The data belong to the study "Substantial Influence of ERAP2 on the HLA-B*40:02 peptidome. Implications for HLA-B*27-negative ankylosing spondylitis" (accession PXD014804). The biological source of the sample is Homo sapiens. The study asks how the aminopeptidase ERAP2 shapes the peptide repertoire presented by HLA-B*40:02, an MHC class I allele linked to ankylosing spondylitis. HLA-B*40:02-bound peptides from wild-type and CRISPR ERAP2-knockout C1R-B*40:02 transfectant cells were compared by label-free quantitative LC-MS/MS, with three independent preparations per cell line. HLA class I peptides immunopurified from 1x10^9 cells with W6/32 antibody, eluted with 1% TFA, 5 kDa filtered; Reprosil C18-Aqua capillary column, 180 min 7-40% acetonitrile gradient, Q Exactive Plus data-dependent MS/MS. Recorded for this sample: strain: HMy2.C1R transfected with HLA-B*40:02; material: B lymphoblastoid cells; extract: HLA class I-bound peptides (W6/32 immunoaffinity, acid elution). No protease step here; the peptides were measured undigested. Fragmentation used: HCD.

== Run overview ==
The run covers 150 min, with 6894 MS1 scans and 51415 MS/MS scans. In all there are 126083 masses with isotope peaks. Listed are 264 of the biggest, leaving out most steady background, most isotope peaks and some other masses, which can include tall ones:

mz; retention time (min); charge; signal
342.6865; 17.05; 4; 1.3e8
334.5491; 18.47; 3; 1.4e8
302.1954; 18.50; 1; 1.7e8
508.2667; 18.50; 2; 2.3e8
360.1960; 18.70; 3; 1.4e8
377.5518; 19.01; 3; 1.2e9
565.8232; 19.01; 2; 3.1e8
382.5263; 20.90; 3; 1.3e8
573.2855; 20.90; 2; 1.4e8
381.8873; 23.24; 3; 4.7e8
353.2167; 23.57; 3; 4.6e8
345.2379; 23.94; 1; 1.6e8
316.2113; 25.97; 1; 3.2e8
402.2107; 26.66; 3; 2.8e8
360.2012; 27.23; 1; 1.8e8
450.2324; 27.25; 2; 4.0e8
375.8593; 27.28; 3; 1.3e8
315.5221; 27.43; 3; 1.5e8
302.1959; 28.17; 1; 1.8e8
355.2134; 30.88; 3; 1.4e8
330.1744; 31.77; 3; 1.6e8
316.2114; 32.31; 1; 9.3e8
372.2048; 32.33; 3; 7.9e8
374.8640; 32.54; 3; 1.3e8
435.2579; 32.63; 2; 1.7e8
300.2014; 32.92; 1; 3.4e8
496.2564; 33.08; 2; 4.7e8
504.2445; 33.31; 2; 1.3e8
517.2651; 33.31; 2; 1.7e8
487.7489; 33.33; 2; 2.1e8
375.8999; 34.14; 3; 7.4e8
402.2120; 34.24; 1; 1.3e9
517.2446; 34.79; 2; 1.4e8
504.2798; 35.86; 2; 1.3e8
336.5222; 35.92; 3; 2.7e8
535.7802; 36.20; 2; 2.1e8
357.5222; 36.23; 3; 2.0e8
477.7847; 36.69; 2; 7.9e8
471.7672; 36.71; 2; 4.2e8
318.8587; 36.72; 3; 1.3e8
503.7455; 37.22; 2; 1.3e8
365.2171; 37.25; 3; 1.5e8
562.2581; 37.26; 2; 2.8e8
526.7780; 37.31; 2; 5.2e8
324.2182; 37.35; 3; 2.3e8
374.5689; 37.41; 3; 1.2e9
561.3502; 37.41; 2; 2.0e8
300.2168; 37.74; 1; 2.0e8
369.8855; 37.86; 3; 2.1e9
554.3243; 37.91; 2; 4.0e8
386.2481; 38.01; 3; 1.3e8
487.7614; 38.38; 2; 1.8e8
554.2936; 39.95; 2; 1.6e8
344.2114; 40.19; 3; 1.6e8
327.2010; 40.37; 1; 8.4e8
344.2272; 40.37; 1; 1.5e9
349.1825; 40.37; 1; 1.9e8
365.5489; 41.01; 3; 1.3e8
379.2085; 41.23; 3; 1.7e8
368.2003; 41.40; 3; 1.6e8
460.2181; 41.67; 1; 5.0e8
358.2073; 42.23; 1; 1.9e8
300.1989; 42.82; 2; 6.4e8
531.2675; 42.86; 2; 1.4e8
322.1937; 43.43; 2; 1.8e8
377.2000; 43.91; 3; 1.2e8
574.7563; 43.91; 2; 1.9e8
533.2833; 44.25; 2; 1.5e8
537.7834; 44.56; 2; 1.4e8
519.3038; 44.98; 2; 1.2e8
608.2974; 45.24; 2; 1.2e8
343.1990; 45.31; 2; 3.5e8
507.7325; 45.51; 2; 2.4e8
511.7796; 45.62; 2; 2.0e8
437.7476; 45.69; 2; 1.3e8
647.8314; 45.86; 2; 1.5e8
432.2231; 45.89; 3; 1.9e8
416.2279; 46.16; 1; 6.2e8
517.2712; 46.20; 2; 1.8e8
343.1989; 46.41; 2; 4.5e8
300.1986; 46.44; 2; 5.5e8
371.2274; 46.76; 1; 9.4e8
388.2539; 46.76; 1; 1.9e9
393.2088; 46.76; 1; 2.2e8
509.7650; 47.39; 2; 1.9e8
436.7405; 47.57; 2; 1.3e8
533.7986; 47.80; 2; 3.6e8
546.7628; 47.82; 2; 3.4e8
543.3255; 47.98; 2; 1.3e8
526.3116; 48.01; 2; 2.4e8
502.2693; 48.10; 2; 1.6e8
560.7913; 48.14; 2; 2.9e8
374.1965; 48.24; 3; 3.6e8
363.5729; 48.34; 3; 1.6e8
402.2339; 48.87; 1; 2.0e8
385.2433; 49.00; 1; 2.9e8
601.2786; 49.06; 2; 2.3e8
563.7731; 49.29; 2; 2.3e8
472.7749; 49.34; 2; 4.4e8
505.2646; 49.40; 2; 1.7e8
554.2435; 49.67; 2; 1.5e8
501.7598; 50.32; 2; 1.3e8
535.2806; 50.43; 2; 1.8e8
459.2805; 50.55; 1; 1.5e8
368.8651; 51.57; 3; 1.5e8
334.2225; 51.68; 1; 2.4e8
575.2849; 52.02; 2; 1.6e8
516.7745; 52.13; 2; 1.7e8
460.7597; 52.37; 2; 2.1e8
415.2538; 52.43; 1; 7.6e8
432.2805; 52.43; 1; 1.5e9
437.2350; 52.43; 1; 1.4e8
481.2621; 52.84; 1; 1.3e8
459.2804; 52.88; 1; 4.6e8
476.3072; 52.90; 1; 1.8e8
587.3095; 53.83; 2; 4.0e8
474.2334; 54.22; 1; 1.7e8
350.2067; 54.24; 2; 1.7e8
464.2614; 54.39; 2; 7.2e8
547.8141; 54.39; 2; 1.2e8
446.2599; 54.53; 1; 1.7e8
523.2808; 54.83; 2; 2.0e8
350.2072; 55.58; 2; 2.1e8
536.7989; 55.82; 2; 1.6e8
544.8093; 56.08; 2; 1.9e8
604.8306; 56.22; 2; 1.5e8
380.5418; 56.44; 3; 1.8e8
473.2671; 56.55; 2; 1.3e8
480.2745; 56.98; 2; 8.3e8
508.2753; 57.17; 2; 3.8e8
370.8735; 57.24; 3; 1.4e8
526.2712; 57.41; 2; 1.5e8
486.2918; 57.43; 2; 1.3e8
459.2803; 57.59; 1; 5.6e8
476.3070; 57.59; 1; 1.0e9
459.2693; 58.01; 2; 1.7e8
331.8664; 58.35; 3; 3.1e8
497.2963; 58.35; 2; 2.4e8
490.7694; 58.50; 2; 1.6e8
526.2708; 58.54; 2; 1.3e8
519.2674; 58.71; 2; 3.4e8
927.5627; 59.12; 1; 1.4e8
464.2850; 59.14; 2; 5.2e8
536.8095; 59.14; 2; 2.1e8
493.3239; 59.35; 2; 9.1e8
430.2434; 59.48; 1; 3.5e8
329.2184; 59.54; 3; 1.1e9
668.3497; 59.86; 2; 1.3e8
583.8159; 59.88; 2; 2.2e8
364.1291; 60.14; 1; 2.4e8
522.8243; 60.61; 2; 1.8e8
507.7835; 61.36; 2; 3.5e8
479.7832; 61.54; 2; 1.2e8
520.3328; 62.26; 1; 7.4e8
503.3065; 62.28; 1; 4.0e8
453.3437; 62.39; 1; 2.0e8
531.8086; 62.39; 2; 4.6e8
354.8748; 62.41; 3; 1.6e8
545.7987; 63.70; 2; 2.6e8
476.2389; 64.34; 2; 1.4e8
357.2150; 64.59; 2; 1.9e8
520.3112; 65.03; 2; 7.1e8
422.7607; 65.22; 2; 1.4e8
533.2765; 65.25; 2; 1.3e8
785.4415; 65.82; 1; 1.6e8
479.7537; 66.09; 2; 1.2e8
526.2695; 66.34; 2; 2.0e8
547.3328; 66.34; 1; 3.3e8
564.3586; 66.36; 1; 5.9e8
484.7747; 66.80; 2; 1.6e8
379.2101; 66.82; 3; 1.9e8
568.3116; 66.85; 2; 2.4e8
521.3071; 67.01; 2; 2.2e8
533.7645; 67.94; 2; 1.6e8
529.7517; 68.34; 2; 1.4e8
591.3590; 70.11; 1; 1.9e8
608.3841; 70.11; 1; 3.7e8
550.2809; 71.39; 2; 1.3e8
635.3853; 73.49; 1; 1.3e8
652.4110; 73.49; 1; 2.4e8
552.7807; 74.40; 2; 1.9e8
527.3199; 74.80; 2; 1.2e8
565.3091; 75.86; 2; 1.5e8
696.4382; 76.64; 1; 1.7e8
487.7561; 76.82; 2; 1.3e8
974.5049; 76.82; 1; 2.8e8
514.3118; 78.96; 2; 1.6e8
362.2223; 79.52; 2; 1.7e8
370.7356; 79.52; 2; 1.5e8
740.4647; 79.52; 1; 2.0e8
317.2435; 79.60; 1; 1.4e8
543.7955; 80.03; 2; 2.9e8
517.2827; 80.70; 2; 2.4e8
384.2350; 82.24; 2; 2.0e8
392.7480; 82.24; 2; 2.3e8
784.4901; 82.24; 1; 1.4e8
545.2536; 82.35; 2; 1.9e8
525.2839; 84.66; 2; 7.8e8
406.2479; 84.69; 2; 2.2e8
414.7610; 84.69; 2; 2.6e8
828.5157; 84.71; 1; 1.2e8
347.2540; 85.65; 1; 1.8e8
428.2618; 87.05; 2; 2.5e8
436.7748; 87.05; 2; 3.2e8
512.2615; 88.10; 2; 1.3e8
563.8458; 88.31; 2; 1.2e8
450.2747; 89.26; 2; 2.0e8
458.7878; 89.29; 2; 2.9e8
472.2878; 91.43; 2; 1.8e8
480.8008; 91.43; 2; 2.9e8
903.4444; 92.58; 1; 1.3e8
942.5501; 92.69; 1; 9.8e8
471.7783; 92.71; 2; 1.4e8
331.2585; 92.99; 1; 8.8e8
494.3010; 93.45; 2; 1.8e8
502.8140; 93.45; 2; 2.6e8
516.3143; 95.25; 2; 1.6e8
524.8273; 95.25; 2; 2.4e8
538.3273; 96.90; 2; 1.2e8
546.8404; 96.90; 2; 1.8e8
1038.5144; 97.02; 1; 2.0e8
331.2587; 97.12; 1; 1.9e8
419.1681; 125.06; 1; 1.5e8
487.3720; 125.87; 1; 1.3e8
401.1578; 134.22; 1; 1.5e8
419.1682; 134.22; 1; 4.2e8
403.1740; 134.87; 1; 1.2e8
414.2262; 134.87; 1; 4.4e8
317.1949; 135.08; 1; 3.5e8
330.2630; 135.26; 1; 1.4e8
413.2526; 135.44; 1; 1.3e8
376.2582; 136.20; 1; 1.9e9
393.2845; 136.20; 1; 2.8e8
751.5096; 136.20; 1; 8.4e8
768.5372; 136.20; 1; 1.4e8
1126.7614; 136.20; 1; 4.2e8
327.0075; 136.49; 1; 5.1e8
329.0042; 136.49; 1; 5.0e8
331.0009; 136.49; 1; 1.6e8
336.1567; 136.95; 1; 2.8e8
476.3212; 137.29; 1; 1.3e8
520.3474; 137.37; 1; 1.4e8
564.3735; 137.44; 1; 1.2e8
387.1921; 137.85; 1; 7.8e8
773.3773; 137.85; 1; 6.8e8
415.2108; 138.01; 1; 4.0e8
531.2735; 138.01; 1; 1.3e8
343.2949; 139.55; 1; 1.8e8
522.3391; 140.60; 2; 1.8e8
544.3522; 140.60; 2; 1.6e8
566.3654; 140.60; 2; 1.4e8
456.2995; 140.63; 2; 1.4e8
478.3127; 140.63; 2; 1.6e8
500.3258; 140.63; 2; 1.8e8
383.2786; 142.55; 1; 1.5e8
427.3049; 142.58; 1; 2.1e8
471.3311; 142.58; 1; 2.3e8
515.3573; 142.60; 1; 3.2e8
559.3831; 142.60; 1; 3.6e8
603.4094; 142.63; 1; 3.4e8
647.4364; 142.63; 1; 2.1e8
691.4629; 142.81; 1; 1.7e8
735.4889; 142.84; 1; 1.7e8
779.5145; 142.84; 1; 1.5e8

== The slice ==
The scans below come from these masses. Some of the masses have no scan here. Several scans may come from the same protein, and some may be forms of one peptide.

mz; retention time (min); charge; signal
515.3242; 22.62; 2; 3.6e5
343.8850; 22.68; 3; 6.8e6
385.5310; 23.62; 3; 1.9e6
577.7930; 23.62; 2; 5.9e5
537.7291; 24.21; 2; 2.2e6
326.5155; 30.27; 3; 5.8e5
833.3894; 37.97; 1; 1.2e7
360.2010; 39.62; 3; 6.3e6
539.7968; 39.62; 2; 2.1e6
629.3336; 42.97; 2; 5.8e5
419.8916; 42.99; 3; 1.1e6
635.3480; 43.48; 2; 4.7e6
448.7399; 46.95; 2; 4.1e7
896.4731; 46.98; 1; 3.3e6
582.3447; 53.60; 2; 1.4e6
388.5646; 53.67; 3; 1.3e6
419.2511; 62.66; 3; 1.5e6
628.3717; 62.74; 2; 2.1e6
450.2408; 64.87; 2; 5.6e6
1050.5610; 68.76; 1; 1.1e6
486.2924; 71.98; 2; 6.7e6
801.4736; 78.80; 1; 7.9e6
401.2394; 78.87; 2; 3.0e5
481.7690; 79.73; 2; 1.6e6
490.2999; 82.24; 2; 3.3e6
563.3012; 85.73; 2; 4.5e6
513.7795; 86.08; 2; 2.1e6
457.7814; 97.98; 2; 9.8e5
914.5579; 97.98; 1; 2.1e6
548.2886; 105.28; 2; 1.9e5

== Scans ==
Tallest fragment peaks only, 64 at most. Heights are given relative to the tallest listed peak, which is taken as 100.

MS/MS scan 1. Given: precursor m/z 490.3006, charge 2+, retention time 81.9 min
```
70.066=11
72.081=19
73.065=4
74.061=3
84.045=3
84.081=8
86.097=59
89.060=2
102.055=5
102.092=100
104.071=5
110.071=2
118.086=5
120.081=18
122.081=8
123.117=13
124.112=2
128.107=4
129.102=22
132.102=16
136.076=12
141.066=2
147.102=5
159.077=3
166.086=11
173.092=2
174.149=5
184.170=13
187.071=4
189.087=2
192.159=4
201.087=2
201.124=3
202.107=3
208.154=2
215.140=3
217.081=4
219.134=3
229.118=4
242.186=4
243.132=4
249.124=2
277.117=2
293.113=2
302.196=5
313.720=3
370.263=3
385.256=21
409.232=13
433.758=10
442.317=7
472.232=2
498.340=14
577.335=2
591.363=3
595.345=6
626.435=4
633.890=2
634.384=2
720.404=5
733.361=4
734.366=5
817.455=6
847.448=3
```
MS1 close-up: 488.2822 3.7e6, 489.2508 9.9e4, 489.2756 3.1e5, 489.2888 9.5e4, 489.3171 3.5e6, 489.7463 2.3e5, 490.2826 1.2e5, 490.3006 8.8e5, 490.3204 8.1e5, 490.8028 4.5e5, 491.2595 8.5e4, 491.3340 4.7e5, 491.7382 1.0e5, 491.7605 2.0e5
Ranking:
- [-17.0265]-QELKIPRL: very strong, 99%
Annotation: y1 132.102, y3 385.256, y4 498.340, y5 626.435, y5++ 313.720, y6++ 370.263, b5 595.345, b5-H2O 577.335, a1 84.045, imm P 70.066, imm K-NH3 84.081, imm L/I 86.097, imm E 102.055

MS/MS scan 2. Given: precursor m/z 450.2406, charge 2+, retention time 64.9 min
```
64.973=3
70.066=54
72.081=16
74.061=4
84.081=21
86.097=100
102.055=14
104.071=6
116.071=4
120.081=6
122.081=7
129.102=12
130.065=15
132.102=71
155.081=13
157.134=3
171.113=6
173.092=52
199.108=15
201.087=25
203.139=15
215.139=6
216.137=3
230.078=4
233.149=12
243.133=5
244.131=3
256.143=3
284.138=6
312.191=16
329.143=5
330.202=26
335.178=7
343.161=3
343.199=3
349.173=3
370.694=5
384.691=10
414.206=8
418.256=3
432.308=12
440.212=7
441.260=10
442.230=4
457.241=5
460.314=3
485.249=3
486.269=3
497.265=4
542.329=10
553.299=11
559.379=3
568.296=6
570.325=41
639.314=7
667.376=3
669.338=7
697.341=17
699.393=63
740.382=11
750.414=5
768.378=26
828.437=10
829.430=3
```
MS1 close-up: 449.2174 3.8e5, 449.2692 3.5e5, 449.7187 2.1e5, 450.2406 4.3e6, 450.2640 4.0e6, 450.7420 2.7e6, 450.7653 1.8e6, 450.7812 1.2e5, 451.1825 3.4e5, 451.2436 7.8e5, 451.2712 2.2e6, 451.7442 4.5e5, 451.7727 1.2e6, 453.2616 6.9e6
Ranking:
- AEGRPWAL: very strong, 99%
Annotation: y1 132.102, y2 203.139, y4 486.269, y6 699.393, y7 828.437, b2 201.087, b4 414.206, b6 697.341, b6++ 349.173, b7 768.378, b7++ 384.691, a2 173.092, a7 740.382, int PW-CO 256.143, int PW 284.138, int GRPW 497.265, imm P 70.066, imm L/I 86.097, imm E 102.055
Another precursor seems to contribute: KDVNIPTL (2+, m/z 450.26): y2 233.149, b2 244.131, y3 330.202, b3 343.199, b4 457.241, b5 570.325, b6 667.376

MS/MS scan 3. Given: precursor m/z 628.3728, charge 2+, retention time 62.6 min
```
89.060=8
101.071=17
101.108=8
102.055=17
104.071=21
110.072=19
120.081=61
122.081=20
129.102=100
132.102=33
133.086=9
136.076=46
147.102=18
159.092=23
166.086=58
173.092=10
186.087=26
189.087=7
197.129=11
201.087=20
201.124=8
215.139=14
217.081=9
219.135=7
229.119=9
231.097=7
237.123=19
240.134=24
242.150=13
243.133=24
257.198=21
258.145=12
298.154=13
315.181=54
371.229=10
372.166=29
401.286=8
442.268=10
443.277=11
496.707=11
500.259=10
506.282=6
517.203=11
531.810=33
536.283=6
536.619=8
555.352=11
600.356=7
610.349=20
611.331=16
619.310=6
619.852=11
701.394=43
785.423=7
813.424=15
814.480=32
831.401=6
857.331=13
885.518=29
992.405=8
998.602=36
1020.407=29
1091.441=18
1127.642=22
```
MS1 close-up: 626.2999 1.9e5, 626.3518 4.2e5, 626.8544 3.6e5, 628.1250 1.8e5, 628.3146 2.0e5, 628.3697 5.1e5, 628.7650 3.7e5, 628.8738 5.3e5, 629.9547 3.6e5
Ranking:
- KELALGQDRIL: very strong, 99%
Annotation: y1 132.102, y3 401.286, y6 701.394, y7 814.480, y8 885.518, y9 998.602, y10 1127.642, b2 258.145, b3 371.229, b4 442.268, b5 555.352, b9++ 506.282, b2-H2O 240.134, a1 101.108, int ALG 242.150, imm Q 101.071, imm E 102.055

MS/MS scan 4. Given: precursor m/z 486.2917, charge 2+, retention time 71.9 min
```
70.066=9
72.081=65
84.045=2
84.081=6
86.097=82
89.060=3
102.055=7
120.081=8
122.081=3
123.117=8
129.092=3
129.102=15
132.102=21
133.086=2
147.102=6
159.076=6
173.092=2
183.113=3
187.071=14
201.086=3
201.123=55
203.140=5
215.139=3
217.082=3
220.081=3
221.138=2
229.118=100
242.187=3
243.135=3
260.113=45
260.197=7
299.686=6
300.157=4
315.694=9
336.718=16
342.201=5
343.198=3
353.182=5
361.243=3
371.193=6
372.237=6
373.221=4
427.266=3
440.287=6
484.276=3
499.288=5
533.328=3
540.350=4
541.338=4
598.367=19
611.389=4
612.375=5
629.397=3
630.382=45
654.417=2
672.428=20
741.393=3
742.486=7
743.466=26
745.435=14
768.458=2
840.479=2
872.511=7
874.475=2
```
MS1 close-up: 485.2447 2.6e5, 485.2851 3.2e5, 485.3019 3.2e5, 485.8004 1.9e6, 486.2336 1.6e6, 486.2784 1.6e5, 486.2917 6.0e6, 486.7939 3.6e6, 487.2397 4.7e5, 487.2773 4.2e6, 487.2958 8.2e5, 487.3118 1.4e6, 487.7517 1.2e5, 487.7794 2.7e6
Ranking:
- VELPSSVKL: very strong, 99%
Annotation: y1 132.102, y2 260.197, y5 533.328, y6 630.382, y6++ 315.694, y7 743.466, y7++ 372.237, y8 872.511, b2 229.118, b3 342.201, b8 840.479, y2-H2O 242.187, y4-NH3++ 215.139, y6-H2O 612.375, a2 201.123, int EL 243.135, int PSSV 371.193, int PSSVK 499.288, imm P 70.066, imm V 72.081, imm E-H2O 84.045, imm K-NH3 84.081, imm L/I 86.097, imm E 102.055

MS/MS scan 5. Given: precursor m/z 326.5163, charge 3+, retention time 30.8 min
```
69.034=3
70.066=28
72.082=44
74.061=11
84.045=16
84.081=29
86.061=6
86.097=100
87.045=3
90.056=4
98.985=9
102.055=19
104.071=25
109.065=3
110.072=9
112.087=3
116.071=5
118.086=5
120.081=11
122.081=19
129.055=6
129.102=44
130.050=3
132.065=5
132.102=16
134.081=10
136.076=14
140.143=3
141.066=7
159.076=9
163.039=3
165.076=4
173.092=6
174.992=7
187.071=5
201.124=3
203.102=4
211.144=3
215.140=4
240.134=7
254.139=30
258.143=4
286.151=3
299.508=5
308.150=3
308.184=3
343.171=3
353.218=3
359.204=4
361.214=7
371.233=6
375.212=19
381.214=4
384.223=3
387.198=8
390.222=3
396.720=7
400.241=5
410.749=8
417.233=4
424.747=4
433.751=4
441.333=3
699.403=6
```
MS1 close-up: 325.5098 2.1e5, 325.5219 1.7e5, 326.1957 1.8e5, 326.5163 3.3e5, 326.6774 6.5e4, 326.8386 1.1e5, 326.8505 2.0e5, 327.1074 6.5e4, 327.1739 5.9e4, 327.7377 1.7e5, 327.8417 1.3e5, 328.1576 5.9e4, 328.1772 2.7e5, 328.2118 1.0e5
Ranking:
- KELEAKM[+15.9949]L: very strong, 99%
Annotation: y1 132.102, b2 258.143, b3 371.233, b6 699.403, y2-CH4SO 215.140, b2-H2O 240.134, b3-H2O 353.218, imm E-H2O 84.045, imm K-NH3 84.081, imm L/I 86.097, imm E 102.055

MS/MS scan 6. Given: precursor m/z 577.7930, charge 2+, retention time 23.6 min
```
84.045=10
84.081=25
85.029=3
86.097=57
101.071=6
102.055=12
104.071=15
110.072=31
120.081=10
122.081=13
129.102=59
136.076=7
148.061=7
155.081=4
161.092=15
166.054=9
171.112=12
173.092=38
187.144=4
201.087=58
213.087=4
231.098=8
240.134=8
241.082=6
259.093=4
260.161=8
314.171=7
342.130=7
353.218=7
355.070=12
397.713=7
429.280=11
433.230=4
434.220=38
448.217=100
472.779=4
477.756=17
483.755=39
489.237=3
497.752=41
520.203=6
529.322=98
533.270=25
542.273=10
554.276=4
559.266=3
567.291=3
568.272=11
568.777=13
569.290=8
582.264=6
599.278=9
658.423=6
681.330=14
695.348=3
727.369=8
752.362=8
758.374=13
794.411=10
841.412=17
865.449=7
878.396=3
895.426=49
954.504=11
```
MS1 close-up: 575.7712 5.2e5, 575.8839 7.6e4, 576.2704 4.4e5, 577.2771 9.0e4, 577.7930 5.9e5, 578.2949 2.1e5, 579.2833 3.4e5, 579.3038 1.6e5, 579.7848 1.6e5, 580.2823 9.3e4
Ranking:
- AEINKSDHVAA: very strong, 99%
Annotation: y2 161.092, y3 260.161, y6 599.278, y7 727.369, y8 841.412, y9 954.504, y9++ 477.756, y10++ 542.273, b2 201.087, b3 314.171, b7 758.374, b8 895.426, b8++ 448.217, b9++ 497.752, b10++ 533.270, b8-NH3 878.396, b9-NH3++ 489.237, a2 173.092, int VA 171.112, imm E-H2O 84.045, imm K-NH3 84.081, imm L/I 86.097, imm E 102.055, imm H 110.072

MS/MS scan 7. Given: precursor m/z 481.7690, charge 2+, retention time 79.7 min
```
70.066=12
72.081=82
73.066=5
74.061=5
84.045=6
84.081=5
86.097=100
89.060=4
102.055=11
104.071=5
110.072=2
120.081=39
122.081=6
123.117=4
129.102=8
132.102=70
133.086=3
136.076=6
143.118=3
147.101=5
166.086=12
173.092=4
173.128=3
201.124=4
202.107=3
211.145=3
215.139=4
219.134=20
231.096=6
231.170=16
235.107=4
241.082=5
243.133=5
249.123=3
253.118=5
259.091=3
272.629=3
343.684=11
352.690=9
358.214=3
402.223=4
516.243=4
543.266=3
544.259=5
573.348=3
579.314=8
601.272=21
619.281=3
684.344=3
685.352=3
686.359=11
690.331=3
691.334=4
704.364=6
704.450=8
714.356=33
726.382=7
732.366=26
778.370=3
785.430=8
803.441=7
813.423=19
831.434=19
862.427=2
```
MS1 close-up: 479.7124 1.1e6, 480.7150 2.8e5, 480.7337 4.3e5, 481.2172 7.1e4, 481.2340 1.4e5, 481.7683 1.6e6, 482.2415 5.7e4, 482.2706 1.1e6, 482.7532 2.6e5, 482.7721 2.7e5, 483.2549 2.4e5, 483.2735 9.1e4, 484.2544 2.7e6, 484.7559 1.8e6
Ranking:
- EEFRGIVL: strong, 95%
Annotation: y1 132.102, y2 231.170, y6 704.450, b2 259.091, b5 619.281, b6 732.366, b7 831.434, b2-H2O 241.082, b4-H2O++ 272.629, b5-H2O 601.272, b6-H2O 714.356, b7-H2O 813.423, a1 102.055, a2 231.096, a7 803.441, imm V 72.081, imm E-H2O 84.045, imm L/I 86.097, imm F 120.081

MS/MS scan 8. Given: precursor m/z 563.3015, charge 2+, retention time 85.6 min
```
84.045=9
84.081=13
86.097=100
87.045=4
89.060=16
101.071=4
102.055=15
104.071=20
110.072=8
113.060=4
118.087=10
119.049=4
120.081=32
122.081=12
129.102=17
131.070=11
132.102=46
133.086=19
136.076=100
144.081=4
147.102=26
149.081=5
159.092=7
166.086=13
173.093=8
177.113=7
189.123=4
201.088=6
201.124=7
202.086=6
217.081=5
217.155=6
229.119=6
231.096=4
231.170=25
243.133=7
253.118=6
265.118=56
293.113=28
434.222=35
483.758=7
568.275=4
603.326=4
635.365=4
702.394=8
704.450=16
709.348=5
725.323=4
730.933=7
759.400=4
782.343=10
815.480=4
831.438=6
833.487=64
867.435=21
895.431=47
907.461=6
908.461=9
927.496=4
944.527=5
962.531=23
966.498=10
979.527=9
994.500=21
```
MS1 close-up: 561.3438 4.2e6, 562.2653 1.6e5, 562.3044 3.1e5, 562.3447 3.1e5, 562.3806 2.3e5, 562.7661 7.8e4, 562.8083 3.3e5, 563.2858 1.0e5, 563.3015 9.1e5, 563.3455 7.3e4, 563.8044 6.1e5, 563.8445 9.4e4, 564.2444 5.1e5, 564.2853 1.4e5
Against scan 7, the neutral mass is about 163.07 Da heavier. The peaks in common include that scan's y1, y2 and y6. Moved by the same mass: scan 7's b5 to 782.343 (b6 here), b6 to 895.431 (b7 here), b7 to 994.500 (b8 here).
Ranking:
- YEEFRGIVL: very strong, 99%
Annotation: y1 132.102, y2 231.170, y6 704.450, y7 833.487, y8 962.531, b2 293.113, b5 725.323, b6 782.343, b7 895.431, b8 994.500, y7-H2O 815.480, y8-H2O 944.527, a2 265.118, a7 867.435, a8 966.498, imm E-H2O 84.045, imm L/I 86.097, imm E 102.055, imm F 120.081, imm Y 136.076

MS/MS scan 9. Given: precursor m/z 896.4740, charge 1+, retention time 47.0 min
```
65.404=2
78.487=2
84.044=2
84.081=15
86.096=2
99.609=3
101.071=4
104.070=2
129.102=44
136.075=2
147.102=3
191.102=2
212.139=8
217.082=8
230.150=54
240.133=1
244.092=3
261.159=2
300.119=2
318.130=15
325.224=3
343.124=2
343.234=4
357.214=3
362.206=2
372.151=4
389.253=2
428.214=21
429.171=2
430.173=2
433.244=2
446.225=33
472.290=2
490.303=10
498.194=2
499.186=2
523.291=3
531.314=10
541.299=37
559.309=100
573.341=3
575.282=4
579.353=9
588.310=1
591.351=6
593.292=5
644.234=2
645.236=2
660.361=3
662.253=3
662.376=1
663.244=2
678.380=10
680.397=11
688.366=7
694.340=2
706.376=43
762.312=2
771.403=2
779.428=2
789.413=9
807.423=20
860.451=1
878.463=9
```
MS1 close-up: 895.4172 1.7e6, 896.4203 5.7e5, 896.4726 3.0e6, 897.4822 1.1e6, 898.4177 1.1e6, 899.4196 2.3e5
Ranking:
- SETKIFTA: very strong, 99%
Annotation: y2 191.102, y5 579.353, y6 680.397, b2 217.082, b3 318.130, b4 446.225, b5 559.309, b6 706.376, b7 807.423, y4-H2O 433.244, b4-H2O 428.214, b5-H2O 541.299, b6-H2O 688.366, b7-H2O 789.413, a5 531.314, a6 678.380, a7 779.428, precursor-H2O 878.463, int TK-H2O 212.139, int TK 230.150, int IF 261.159, int TKI-H2O 325.224, int TKI 343.234, int IFT 362.206, int KIF 389.253, int TKIF 490.303, imm E-H2O 84.044, imm K-NH3 84.081, imm L/I 86.096

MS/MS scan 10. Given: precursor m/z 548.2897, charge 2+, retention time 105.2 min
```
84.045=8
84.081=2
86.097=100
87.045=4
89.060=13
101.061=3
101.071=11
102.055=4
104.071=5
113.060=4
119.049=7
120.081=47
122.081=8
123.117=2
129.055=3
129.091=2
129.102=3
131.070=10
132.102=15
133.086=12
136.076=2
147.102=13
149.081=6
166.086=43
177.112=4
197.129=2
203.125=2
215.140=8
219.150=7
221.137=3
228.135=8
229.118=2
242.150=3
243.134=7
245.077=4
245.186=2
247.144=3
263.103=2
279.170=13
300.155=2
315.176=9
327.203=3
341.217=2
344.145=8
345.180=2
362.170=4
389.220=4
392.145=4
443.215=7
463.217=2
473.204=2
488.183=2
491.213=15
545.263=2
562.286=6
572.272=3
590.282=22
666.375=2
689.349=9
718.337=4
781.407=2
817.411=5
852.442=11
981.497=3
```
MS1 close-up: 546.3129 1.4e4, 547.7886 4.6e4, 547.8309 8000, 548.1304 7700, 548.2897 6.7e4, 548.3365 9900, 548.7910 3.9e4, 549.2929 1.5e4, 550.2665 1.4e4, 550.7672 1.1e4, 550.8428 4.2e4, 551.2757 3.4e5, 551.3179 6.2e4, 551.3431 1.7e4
Ranking:
- VFDEVVQIF: very strong, 98%
Annotation: y1 166.086, y2 279.170, b2 247.144, b3 362.170, b4 491.213, b5 590.282, b6 689.349, b7 817.411, y3-H2O 389.220, b4-H2O 473.204, b5-H2O 572.272, a2 219.150, a4 463.217, a5 562.286, int VQ 228.135, int EV 229.118, int QI 242.150, int DE 245.077, int FD 263.103, int VVQ 327.203, int VQI 341.217, int DEV 344.145, int FDE 392.145, int DEVV 443.215, imm E-H2O 84.045, imm L/I 86.097, imm Q 101.071, imm E 102.055, imm F 120.081

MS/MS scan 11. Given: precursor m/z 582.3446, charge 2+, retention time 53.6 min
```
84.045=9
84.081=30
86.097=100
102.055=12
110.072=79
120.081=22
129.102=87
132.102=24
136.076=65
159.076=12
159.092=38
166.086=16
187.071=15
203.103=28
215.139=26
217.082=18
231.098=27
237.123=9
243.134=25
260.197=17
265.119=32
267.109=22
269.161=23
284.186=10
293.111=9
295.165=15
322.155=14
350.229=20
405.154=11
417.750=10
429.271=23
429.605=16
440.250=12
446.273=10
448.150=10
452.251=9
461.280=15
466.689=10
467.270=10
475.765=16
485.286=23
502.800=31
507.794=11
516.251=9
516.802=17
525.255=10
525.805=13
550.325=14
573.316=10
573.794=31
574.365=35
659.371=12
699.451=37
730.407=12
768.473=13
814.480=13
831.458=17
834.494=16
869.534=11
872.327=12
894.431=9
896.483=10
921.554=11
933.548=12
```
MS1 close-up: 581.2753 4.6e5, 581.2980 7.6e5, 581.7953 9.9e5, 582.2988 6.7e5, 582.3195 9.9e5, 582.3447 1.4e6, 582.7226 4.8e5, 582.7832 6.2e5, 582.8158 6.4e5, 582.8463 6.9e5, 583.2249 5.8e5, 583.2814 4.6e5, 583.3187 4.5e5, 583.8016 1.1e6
Ranking:
- LEKRIQTYL: very strong, 99%
Annotation: y1 132.102, y2 295.165, y7 921.554, y7++ 461.280, y8++ 525.805, b2 243.134, b6 768.473, b7 869.534, b8++ 516.802, b8-H2O++ 507.794, a2 215.139, imm E-H2O 84.045, imm K-NH3 84.081, imm L/I 86.097, imm E 102.055, imm Y 136.076

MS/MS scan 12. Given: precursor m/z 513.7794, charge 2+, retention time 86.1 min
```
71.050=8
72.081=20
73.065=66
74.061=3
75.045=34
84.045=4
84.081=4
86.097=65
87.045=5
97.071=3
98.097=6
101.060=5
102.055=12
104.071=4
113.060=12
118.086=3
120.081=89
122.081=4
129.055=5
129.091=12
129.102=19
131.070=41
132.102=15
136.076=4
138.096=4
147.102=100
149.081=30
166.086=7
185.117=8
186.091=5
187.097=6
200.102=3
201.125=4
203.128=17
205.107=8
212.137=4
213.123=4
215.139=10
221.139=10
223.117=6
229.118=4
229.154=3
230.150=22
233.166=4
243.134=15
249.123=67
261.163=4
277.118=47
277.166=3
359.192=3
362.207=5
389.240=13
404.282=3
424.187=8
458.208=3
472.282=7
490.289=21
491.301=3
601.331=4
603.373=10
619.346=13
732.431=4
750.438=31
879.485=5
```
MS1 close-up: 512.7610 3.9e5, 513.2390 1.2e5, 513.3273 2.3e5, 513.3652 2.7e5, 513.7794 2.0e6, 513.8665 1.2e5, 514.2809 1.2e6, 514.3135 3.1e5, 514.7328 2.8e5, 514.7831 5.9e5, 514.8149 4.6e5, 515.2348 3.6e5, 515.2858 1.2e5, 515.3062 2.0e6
Ranking:
- FEFLTKEL: very strong, 99%
Annotation: y1 132.102, y3 389.240, y4 490.289, y5 603.373, y6 750.438, y7 879.485, b2 277.118, b3 424.187, y2-H2O 243.134, y4-H2O 472.282, y6-H2O 732.431, a2 249.123, int LT 215.139, int TK 230.150, int TKE 359.192, int FLT 362.207, imm T 74.061, imm E-H2O 84.045, imm K-NH3 84.081, imm L/I 86.097, imm E 102.055, imm F 120.081

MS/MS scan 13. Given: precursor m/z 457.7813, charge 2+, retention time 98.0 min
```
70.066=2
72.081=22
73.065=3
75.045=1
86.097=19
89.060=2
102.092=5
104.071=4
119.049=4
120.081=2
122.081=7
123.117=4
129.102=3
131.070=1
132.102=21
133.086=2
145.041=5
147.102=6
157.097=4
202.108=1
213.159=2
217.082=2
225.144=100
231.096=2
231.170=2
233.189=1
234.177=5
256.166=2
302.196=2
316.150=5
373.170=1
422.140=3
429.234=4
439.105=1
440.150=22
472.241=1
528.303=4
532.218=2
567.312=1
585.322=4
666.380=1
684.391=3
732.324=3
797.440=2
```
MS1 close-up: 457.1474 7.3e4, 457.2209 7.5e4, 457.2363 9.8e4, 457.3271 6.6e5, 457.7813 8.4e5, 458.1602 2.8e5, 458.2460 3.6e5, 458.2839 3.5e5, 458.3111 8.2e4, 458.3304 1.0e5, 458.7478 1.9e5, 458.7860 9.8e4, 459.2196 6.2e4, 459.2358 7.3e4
Ranking:
- TDVLVVGVL: strong, 95%
- TDVLVGVVL: very weak, 5%
Two adjacent residues could be the other way round.
Annotation (top candidate): y1 132.102, y2 231.170, b2 217.082, b3 316.150, b4 429.234, b5 528.303, b7 684.391, y2-H2O 213.159, b7-H2O 666.380, int VVG 256.166, imm V 72.081, imm L/I 86.097

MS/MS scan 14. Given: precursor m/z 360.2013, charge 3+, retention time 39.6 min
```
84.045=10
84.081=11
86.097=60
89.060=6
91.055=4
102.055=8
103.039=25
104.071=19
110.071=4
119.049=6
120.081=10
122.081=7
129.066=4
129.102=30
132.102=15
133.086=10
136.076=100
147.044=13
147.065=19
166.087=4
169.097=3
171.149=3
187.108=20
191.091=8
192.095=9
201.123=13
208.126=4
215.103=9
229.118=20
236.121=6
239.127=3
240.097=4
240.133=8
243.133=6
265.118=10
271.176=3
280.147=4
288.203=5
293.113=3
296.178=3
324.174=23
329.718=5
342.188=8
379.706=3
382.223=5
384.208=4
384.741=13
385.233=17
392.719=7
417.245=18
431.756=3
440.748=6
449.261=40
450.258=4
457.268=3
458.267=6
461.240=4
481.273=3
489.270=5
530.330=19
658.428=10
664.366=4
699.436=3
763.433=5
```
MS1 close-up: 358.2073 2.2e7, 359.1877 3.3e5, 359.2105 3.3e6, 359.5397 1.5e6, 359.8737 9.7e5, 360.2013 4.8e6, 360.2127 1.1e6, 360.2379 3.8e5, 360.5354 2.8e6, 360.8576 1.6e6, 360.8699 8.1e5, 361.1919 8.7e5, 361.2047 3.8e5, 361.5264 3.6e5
Ranking:
- YEQKIERL: very strong, 99%
Annotation: y1 132.102, y2 288.203, y3 417.245, y4 530.330, y5 658.428, y5++ 329.718, y7++ 458.267, b2 293.113, y2-NH3 271.176, y6-H2O++ 384.741, y6-NH3++ 385.233, y7-H2O++ 449.261, a2 265.118, int IE 243.133, imm E-H2O 84.045, imm K-NH3 84.081, imm L/I 86.097, imm E 102.055, imm Y 136.076

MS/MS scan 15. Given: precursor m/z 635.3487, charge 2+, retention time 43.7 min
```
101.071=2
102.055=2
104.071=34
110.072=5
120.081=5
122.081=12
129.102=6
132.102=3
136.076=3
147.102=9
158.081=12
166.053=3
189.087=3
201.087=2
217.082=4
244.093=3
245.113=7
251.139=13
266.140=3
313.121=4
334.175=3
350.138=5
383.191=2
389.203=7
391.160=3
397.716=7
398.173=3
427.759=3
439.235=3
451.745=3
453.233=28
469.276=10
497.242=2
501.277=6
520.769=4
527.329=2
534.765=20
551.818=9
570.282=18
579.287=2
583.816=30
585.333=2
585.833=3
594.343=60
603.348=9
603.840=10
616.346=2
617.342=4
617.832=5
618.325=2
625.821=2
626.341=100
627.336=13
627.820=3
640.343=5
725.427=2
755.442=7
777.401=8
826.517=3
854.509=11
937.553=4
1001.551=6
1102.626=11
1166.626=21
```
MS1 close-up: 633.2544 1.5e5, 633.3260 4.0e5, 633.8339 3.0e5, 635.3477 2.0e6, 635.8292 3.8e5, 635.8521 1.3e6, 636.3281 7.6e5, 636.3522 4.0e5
Ranking: unidentified

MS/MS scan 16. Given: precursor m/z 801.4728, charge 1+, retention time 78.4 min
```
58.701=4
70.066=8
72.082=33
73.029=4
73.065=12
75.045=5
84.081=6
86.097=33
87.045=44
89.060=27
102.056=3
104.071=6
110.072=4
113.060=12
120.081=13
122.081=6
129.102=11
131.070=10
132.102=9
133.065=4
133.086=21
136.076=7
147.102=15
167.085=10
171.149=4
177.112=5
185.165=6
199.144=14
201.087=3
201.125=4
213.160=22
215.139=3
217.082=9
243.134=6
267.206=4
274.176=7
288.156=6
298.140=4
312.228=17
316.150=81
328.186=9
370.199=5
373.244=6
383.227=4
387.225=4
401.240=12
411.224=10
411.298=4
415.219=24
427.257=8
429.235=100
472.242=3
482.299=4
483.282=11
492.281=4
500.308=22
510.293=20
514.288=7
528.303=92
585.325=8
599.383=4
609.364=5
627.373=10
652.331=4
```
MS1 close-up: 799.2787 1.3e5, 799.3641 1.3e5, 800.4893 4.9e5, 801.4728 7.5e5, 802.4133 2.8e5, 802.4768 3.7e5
Against scan 13, this peptide measures about 113.08 Da lighter. Shared peaks include scan 13's b2, b3, b4 and b5.
Ranking:
- TDVLVVGV: strong, 90%
- SEVIVVVG: very weak, 5%
More than one sequence is compatible with the scan.
Annotation (top candidate): y3 274.176, y4 373.244, b2 217.082, b3 316.150, b4 429.235, b5 528.303, b6 627.373, b4-H2O 411.224, b5-H2O 510.293, b6-H2O 609.364, a3 288.156, a4 401.240, a5 500.308, int VV-CO 171.149, int VL-CO 185.165, int VV 199.144, int VL 213.160, int VLV 312.228, int DVL 328.186, int VLVV 411.298, int DVLV 427.257, imm V 72.082, imm L/I 86.097

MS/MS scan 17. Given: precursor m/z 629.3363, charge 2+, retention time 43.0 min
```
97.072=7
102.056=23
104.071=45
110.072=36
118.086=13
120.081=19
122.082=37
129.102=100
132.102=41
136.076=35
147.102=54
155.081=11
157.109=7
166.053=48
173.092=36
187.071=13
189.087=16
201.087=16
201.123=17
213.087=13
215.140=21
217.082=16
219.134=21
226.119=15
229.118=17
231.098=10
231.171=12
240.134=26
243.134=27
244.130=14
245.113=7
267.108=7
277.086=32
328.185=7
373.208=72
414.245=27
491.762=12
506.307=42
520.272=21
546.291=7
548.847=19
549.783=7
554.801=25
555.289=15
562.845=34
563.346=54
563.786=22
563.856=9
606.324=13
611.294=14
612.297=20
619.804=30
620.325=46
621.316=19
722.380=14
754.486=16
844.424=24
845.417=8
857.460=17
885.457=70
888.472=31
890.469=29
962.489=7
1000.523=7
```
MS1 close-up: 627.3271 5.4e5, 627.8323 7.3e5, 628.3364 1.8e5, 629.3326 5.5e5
Ranking:
- KERPPNYPGSL: very strong, 99%
Annotation: y1 132.102, y2 219.134, y4 373.208, y8 844.424, y9 1000.523, b3 414.245, b7 885.457, b8++ 491.762, b9++ 520.272, b10++ 563.786, y2-H2O 201.123, b2-H2O 240.134, a7 857.460, precursor-H2O++ 620.325, imm E 102.056, imm Y 136.076

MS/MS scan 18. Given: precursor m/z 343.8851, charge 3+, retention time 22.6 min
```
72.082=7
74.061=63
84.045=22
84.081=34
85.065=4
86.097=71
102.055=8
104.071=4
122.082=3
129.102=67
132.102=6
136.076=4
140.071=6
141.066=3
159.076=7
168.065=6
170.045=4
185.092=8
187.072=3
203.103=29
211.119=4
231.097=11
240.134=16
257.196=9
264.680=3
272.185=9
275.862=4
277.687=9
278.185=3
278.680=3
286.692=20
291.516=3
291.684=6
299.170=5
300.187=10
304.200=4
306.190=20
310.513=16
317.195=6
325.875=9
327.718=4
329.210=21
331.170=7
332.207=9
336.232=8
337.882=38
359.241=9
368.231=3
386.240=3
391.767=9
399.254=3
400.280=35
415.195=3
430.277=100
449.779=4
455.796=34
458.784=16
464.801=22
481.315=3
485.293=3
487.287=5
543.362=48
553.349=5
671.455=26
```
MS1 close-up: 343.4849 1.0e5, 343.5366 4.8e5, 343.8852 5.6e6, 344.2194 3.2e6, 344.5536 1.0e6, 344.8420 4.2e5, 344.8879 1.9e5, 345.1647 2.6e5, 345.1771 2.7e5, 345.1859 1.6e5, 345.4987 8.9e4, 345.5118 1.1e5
Ranking:
- TEKKIARAL: very strong, 99%
Annotation: y1 132.102, y3 359.241, y4 430.277, y5 543.362, y5++ 272.185, y6 671.455, y6++ 336.232, y7++ 400.280, y8++ 464.801, b2 231.097, b4 487.287, b8++ 449.779, y6-NH3++ 327.718, y7-NH3++ 391.767, y8-H2O++ 455.796, b5-H2O++ 291.684, a1 74.061, a2 203.103, precursor-H2O+++ 337.882, int KK 257.196, int EKK-H2O 368.231, int EKK 386.240, imm E-H2O 84.045, imm K-NH3 84.081, imm L/I 86.097, imm E 102.055

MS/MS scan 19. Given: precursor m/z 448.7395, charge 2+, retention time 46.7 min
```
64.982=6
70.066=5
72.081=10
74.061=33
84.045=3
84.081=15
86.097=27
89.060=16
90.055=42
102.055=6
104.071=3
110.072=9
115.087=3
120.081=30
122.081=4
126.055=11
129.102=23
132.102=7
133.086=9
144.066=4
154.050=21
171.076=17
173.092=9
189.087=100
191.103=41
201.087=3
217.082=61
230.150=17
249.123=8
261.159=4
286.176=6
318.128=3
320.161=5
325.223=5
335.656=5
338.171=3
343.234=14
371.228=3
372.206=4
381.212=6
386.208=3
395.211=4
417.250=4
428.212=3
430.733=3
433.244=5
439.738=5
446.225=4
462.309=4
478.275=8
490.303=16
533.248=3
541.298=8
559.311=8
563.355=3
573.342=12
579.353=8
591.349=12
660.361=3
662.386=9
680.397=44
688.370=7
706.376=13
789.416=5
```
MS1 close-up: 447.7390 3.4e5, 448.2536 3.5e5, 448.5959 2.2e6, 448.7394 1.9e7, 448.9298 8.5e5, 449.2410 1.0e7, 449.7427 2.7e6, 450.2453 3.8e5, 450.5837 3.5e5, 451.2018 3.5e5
The same neutral mass as scan 9, at another charge and at about the same time. Shared peaks include that scan's b2, b3, b4, b5, b6, y2, y5 and y6.
Ranking:
- SETKIFTA: very strong, 99%
Annotation: y1 90.055, y2 191.103, y3 338.171, y5 579.353, y6 680.397, b2 217.082, b3 318.128, b4 446.225, b5 559.311, b6 706.376, y2-H2O 173.092, y3-H2O 320.161, y4-H2O 433.244, y6-H2O 662.386, b4-H2O 428.212, b5-H2O 541.298, b6-H2O 688.370, b7-H2O 789.416, b7-H2O++ 395.211, a2 189.087, precursor-H2O++ 439.738, int TK 230.150, int FT 249.123, int IF 261.159, int TKI-H2O 325.223, int TKI 343.234, int TKIF 490.303, imm T 74.061, imm E-H2O 84.045, imm K-NH3 84.081, imm L/I 86.097, imm E 102.055, imm F 120.081

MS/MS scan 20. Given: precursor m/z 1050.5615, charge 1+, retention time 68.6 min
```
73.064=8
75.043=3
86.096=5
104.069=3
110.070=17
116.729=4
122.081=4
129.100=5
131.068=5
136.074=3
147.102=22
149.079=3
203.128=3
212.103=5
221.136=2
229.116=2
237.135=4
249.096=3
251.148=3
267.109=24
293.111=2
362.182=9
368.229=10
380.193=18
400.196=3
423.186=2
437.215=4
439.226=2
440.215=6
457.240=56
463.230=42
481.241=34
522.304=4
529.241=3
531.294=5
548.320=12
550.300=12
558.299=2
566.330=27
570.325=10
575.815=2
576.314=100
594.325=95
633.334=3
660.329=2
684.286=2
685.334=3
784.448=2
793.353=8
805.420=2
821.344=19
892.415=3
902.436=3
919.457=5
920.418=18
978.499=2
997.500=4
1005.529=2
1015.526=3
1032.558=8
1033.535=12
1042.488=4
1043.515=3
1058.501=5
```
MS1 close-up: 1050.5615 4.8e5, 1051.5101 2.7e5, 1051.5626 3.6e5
Ranking:
- HELTIPNNL: very strong, 99%
Annotation: y4 457.240, y5 570.325, y7 784.448, b2 267.109, b3 380.193, b4 481.241, b5 594.325, b7 805.420, b8 919.457, y4-H2O 439.226, y4-NH3 440.215, b4-H2O 463.230, b5-H2O 576.314, b8-NH3 902.436, a5 566.330, precursor-NH3 1033.535, int PN 212.103, imm L/I 86.096, imm H 110.070

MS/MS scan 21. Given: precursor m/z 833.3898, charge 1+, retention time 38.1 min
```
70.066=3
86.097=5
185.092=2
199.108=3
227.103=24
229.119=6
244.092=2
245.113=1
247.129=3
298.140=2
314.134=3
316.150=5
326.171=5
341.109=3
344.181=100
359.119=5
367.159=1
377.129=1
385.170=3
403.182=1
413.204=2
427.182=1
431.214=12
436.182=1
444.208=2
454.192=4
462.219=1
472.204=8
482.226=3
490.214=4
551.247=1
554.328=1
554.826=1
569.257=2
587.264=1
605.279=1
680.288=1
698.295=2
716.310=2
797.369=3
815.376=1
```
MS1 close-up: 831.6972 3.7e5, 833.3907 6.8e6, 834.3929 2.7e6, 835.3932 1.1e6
Ranking:
- IDSSSPEV: moderate, 65%
- DISSSPEV: very weak, 35%
More than one sequence is compatible with the scan.
Annotation (top candidate): y2 247.129, y3 344.181, y4 431.214, y6 605.279, b2 229.119, b3 316.150, b4 403.182, b5 490.214, b6 587.264, b7 716.310, y3-H2O 326.171, y4-H2O 413.204, b4-H2O 385.170, b5-H2O 472.204, b6-H2O 569.257, b7-H2O 698.295, a5 462.219, precursor-H2O 815.376, int SP 185.092, int PE-CO 199.108, int PE 227.103, int SPE 314.134, int DSSS 377.129, imm P 70.066, imm L/I 86.097

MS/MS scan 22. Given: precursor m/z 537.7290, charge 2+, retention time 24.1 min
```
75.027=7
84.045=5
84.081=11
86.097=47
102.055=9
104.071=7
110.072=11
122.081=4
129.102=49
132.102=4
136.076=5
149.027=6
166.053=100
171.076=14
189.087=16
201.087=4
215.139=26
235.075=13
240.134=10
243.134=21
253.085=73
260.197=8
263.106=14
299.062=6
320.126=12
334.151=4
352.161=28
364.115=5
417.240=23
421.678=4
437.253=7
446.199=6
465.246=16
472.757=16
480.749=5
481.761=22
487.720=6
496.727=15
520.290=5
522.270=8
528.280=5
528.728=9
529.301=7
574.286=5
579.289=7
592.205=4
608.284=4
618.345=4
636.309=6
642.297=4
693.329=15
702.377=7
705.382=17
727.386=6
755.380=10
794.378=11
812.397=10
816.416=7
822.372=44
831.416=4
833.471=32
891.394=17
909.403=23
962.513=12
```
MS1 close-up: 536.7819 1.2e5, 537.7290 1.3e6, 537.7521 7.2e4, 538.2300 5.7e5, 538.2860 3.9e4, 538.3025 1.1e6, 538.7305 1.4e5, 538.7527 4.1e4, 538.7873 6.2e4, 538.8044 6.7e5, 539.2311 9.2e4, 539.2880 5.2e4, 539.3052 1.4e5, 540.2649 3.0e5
Ranking:
- VDHLGGGGESM[+15.9949]: very strong, 99%
Annotation: y1 166.053, y2 253.085, b3 352.161, b4 465.246, b5 522.270, b6 579.289, b7 636.309, b8 693.329, b9 822.372, b10 909.403, y2-CH4SO 189.087, y2-H2O 235.075, y3-H2O 364.115, y7-H2O 592.205, y9-H2O++ 421.678, b3-H2O 334.151, b10-H2O 891.394, b10-H2O++ 446.199, a4 437.253, a9 794.378, precursor-H2O++ 528.728, imm E-H2O 84.045, imm L/I 86.097, imm E 102.055, imm H 110.072
Another precursor seems to contribute: IEKSTQEKL (2+, m/z 538.30): y1 132.102, b2 243.134, y2 260.197, y5 618.345, y6 705.382, y7 833.471, y8 962.513

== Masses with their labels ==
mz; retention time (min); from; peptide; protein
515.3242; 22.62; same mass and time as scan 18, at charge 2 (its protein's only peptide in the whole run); TEKKIARAL; RPAP3 (rests on one peptide)
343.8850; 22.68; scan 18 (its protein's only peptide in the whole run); TEKKIARAL; RPAP3 (rests on one peptide)
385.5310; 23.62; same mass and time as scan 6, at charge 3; AEINKSDHVAA; SACS
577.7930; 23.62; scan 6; AEINKSDHVAA; SACS
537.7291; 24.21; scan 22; VDHLGGGGESM[+15.9949]; TNRC6A
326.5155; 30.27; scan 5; KELEAKM[+15.9949]L; KIF22
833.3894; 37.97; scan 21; IDSSSPEV (uncertain); PCBP1, if the peptide is right
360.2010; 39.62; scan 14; YEQKIERL; SYNE2
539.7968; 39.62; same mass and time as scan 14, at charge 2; YEQKIERL; SYNE2
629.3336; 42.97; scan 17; KERPPNYPGSL; SACS
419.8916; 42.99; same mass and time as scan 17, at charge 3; KERPPNYPGSL; SACS
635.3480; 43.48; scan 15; unassigned; -
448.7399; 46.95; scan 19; SETKIFTA; UBAP2L
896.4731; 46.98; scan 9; SETKIFTA; UBAP2L
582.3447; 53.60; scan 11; LEKRIQTYL; CMPK1
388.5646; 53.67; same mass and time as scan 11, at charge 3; LEKRIQTYL; CMPK1
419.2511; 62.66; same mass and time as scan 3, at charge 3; KELALGQDRIL; DDT
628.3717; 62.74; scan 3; KELALGQDRIL; DDT
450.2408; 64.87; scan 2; AEGRPWAL; KIF22
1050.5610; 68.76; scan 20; HELTIPNNL; PCBP1
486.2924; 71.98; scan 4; VELPSSVKL; SACS
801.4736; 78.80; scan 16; TDVLVVGV; SMG9
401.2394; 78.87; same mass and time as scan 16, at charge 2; TDVLVVGV; SMG9
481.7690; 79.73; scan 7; EEFRGIVL; DNAAF19
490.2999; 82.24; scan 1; [-17.0265]-QELKIPRL; SYNE2
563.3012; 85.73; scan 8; YEEFRGIVL; DNAAF19
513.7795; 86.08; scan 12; FEFLTKEL; DDT (or a close relative)
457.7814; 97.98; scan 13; TDVLVVGVL; SMG9
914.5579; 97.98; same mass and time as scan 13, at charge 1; TDVLVVGVL; SMG9
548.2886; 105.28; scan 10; VFDEVVQIF; CMPK1

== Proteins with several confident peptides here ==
- Scans 1 and 14: 2 peptides of Nesprin-2 (SYNE2, Q8WXH0). These scans cover residues 251-258 and 1022-1029 of its 6885 residues.
- Scans 2 and 5: 2 peptides of Kinesin-like protein KIF22 (KIF22, Q14807). These scans cover residues 163-170 and 490-497 of its 665 residues.
- Scans 3 and 12: 2 peptides of D-dopachrome decarboxylase (DDT, P30046). These scans cover residues 82-97 of its 118 residues. 1 of the peptides could also come from a close relative.
- Scans 4, 6 and 17: 3 peptides of Sacsin (SACS, Q9NZJ4). These scans cover residues 1161-1171, 2027-2035 and 2171-2181 of its 4579 residues.
- Scans 7 and 8: 2 peptides of Dynein axonemal assembly factor 19 (DNAAF19, Q8IW40). These scans cover residues 44-52 of its 242 residues.
- Scans 10 and 11: 2 peptides of UMP-CMP kinase (CMPK1, P30085). These scans cover residues 148-156 and 184-192 of its 196 residues.
- Scans 13 and 16: 2 peptides of Nonsense-mediated mRNA decay factor SMG9 (SMG9, Q9H0W8). These scans cover residues 202-210 of its 520 residues.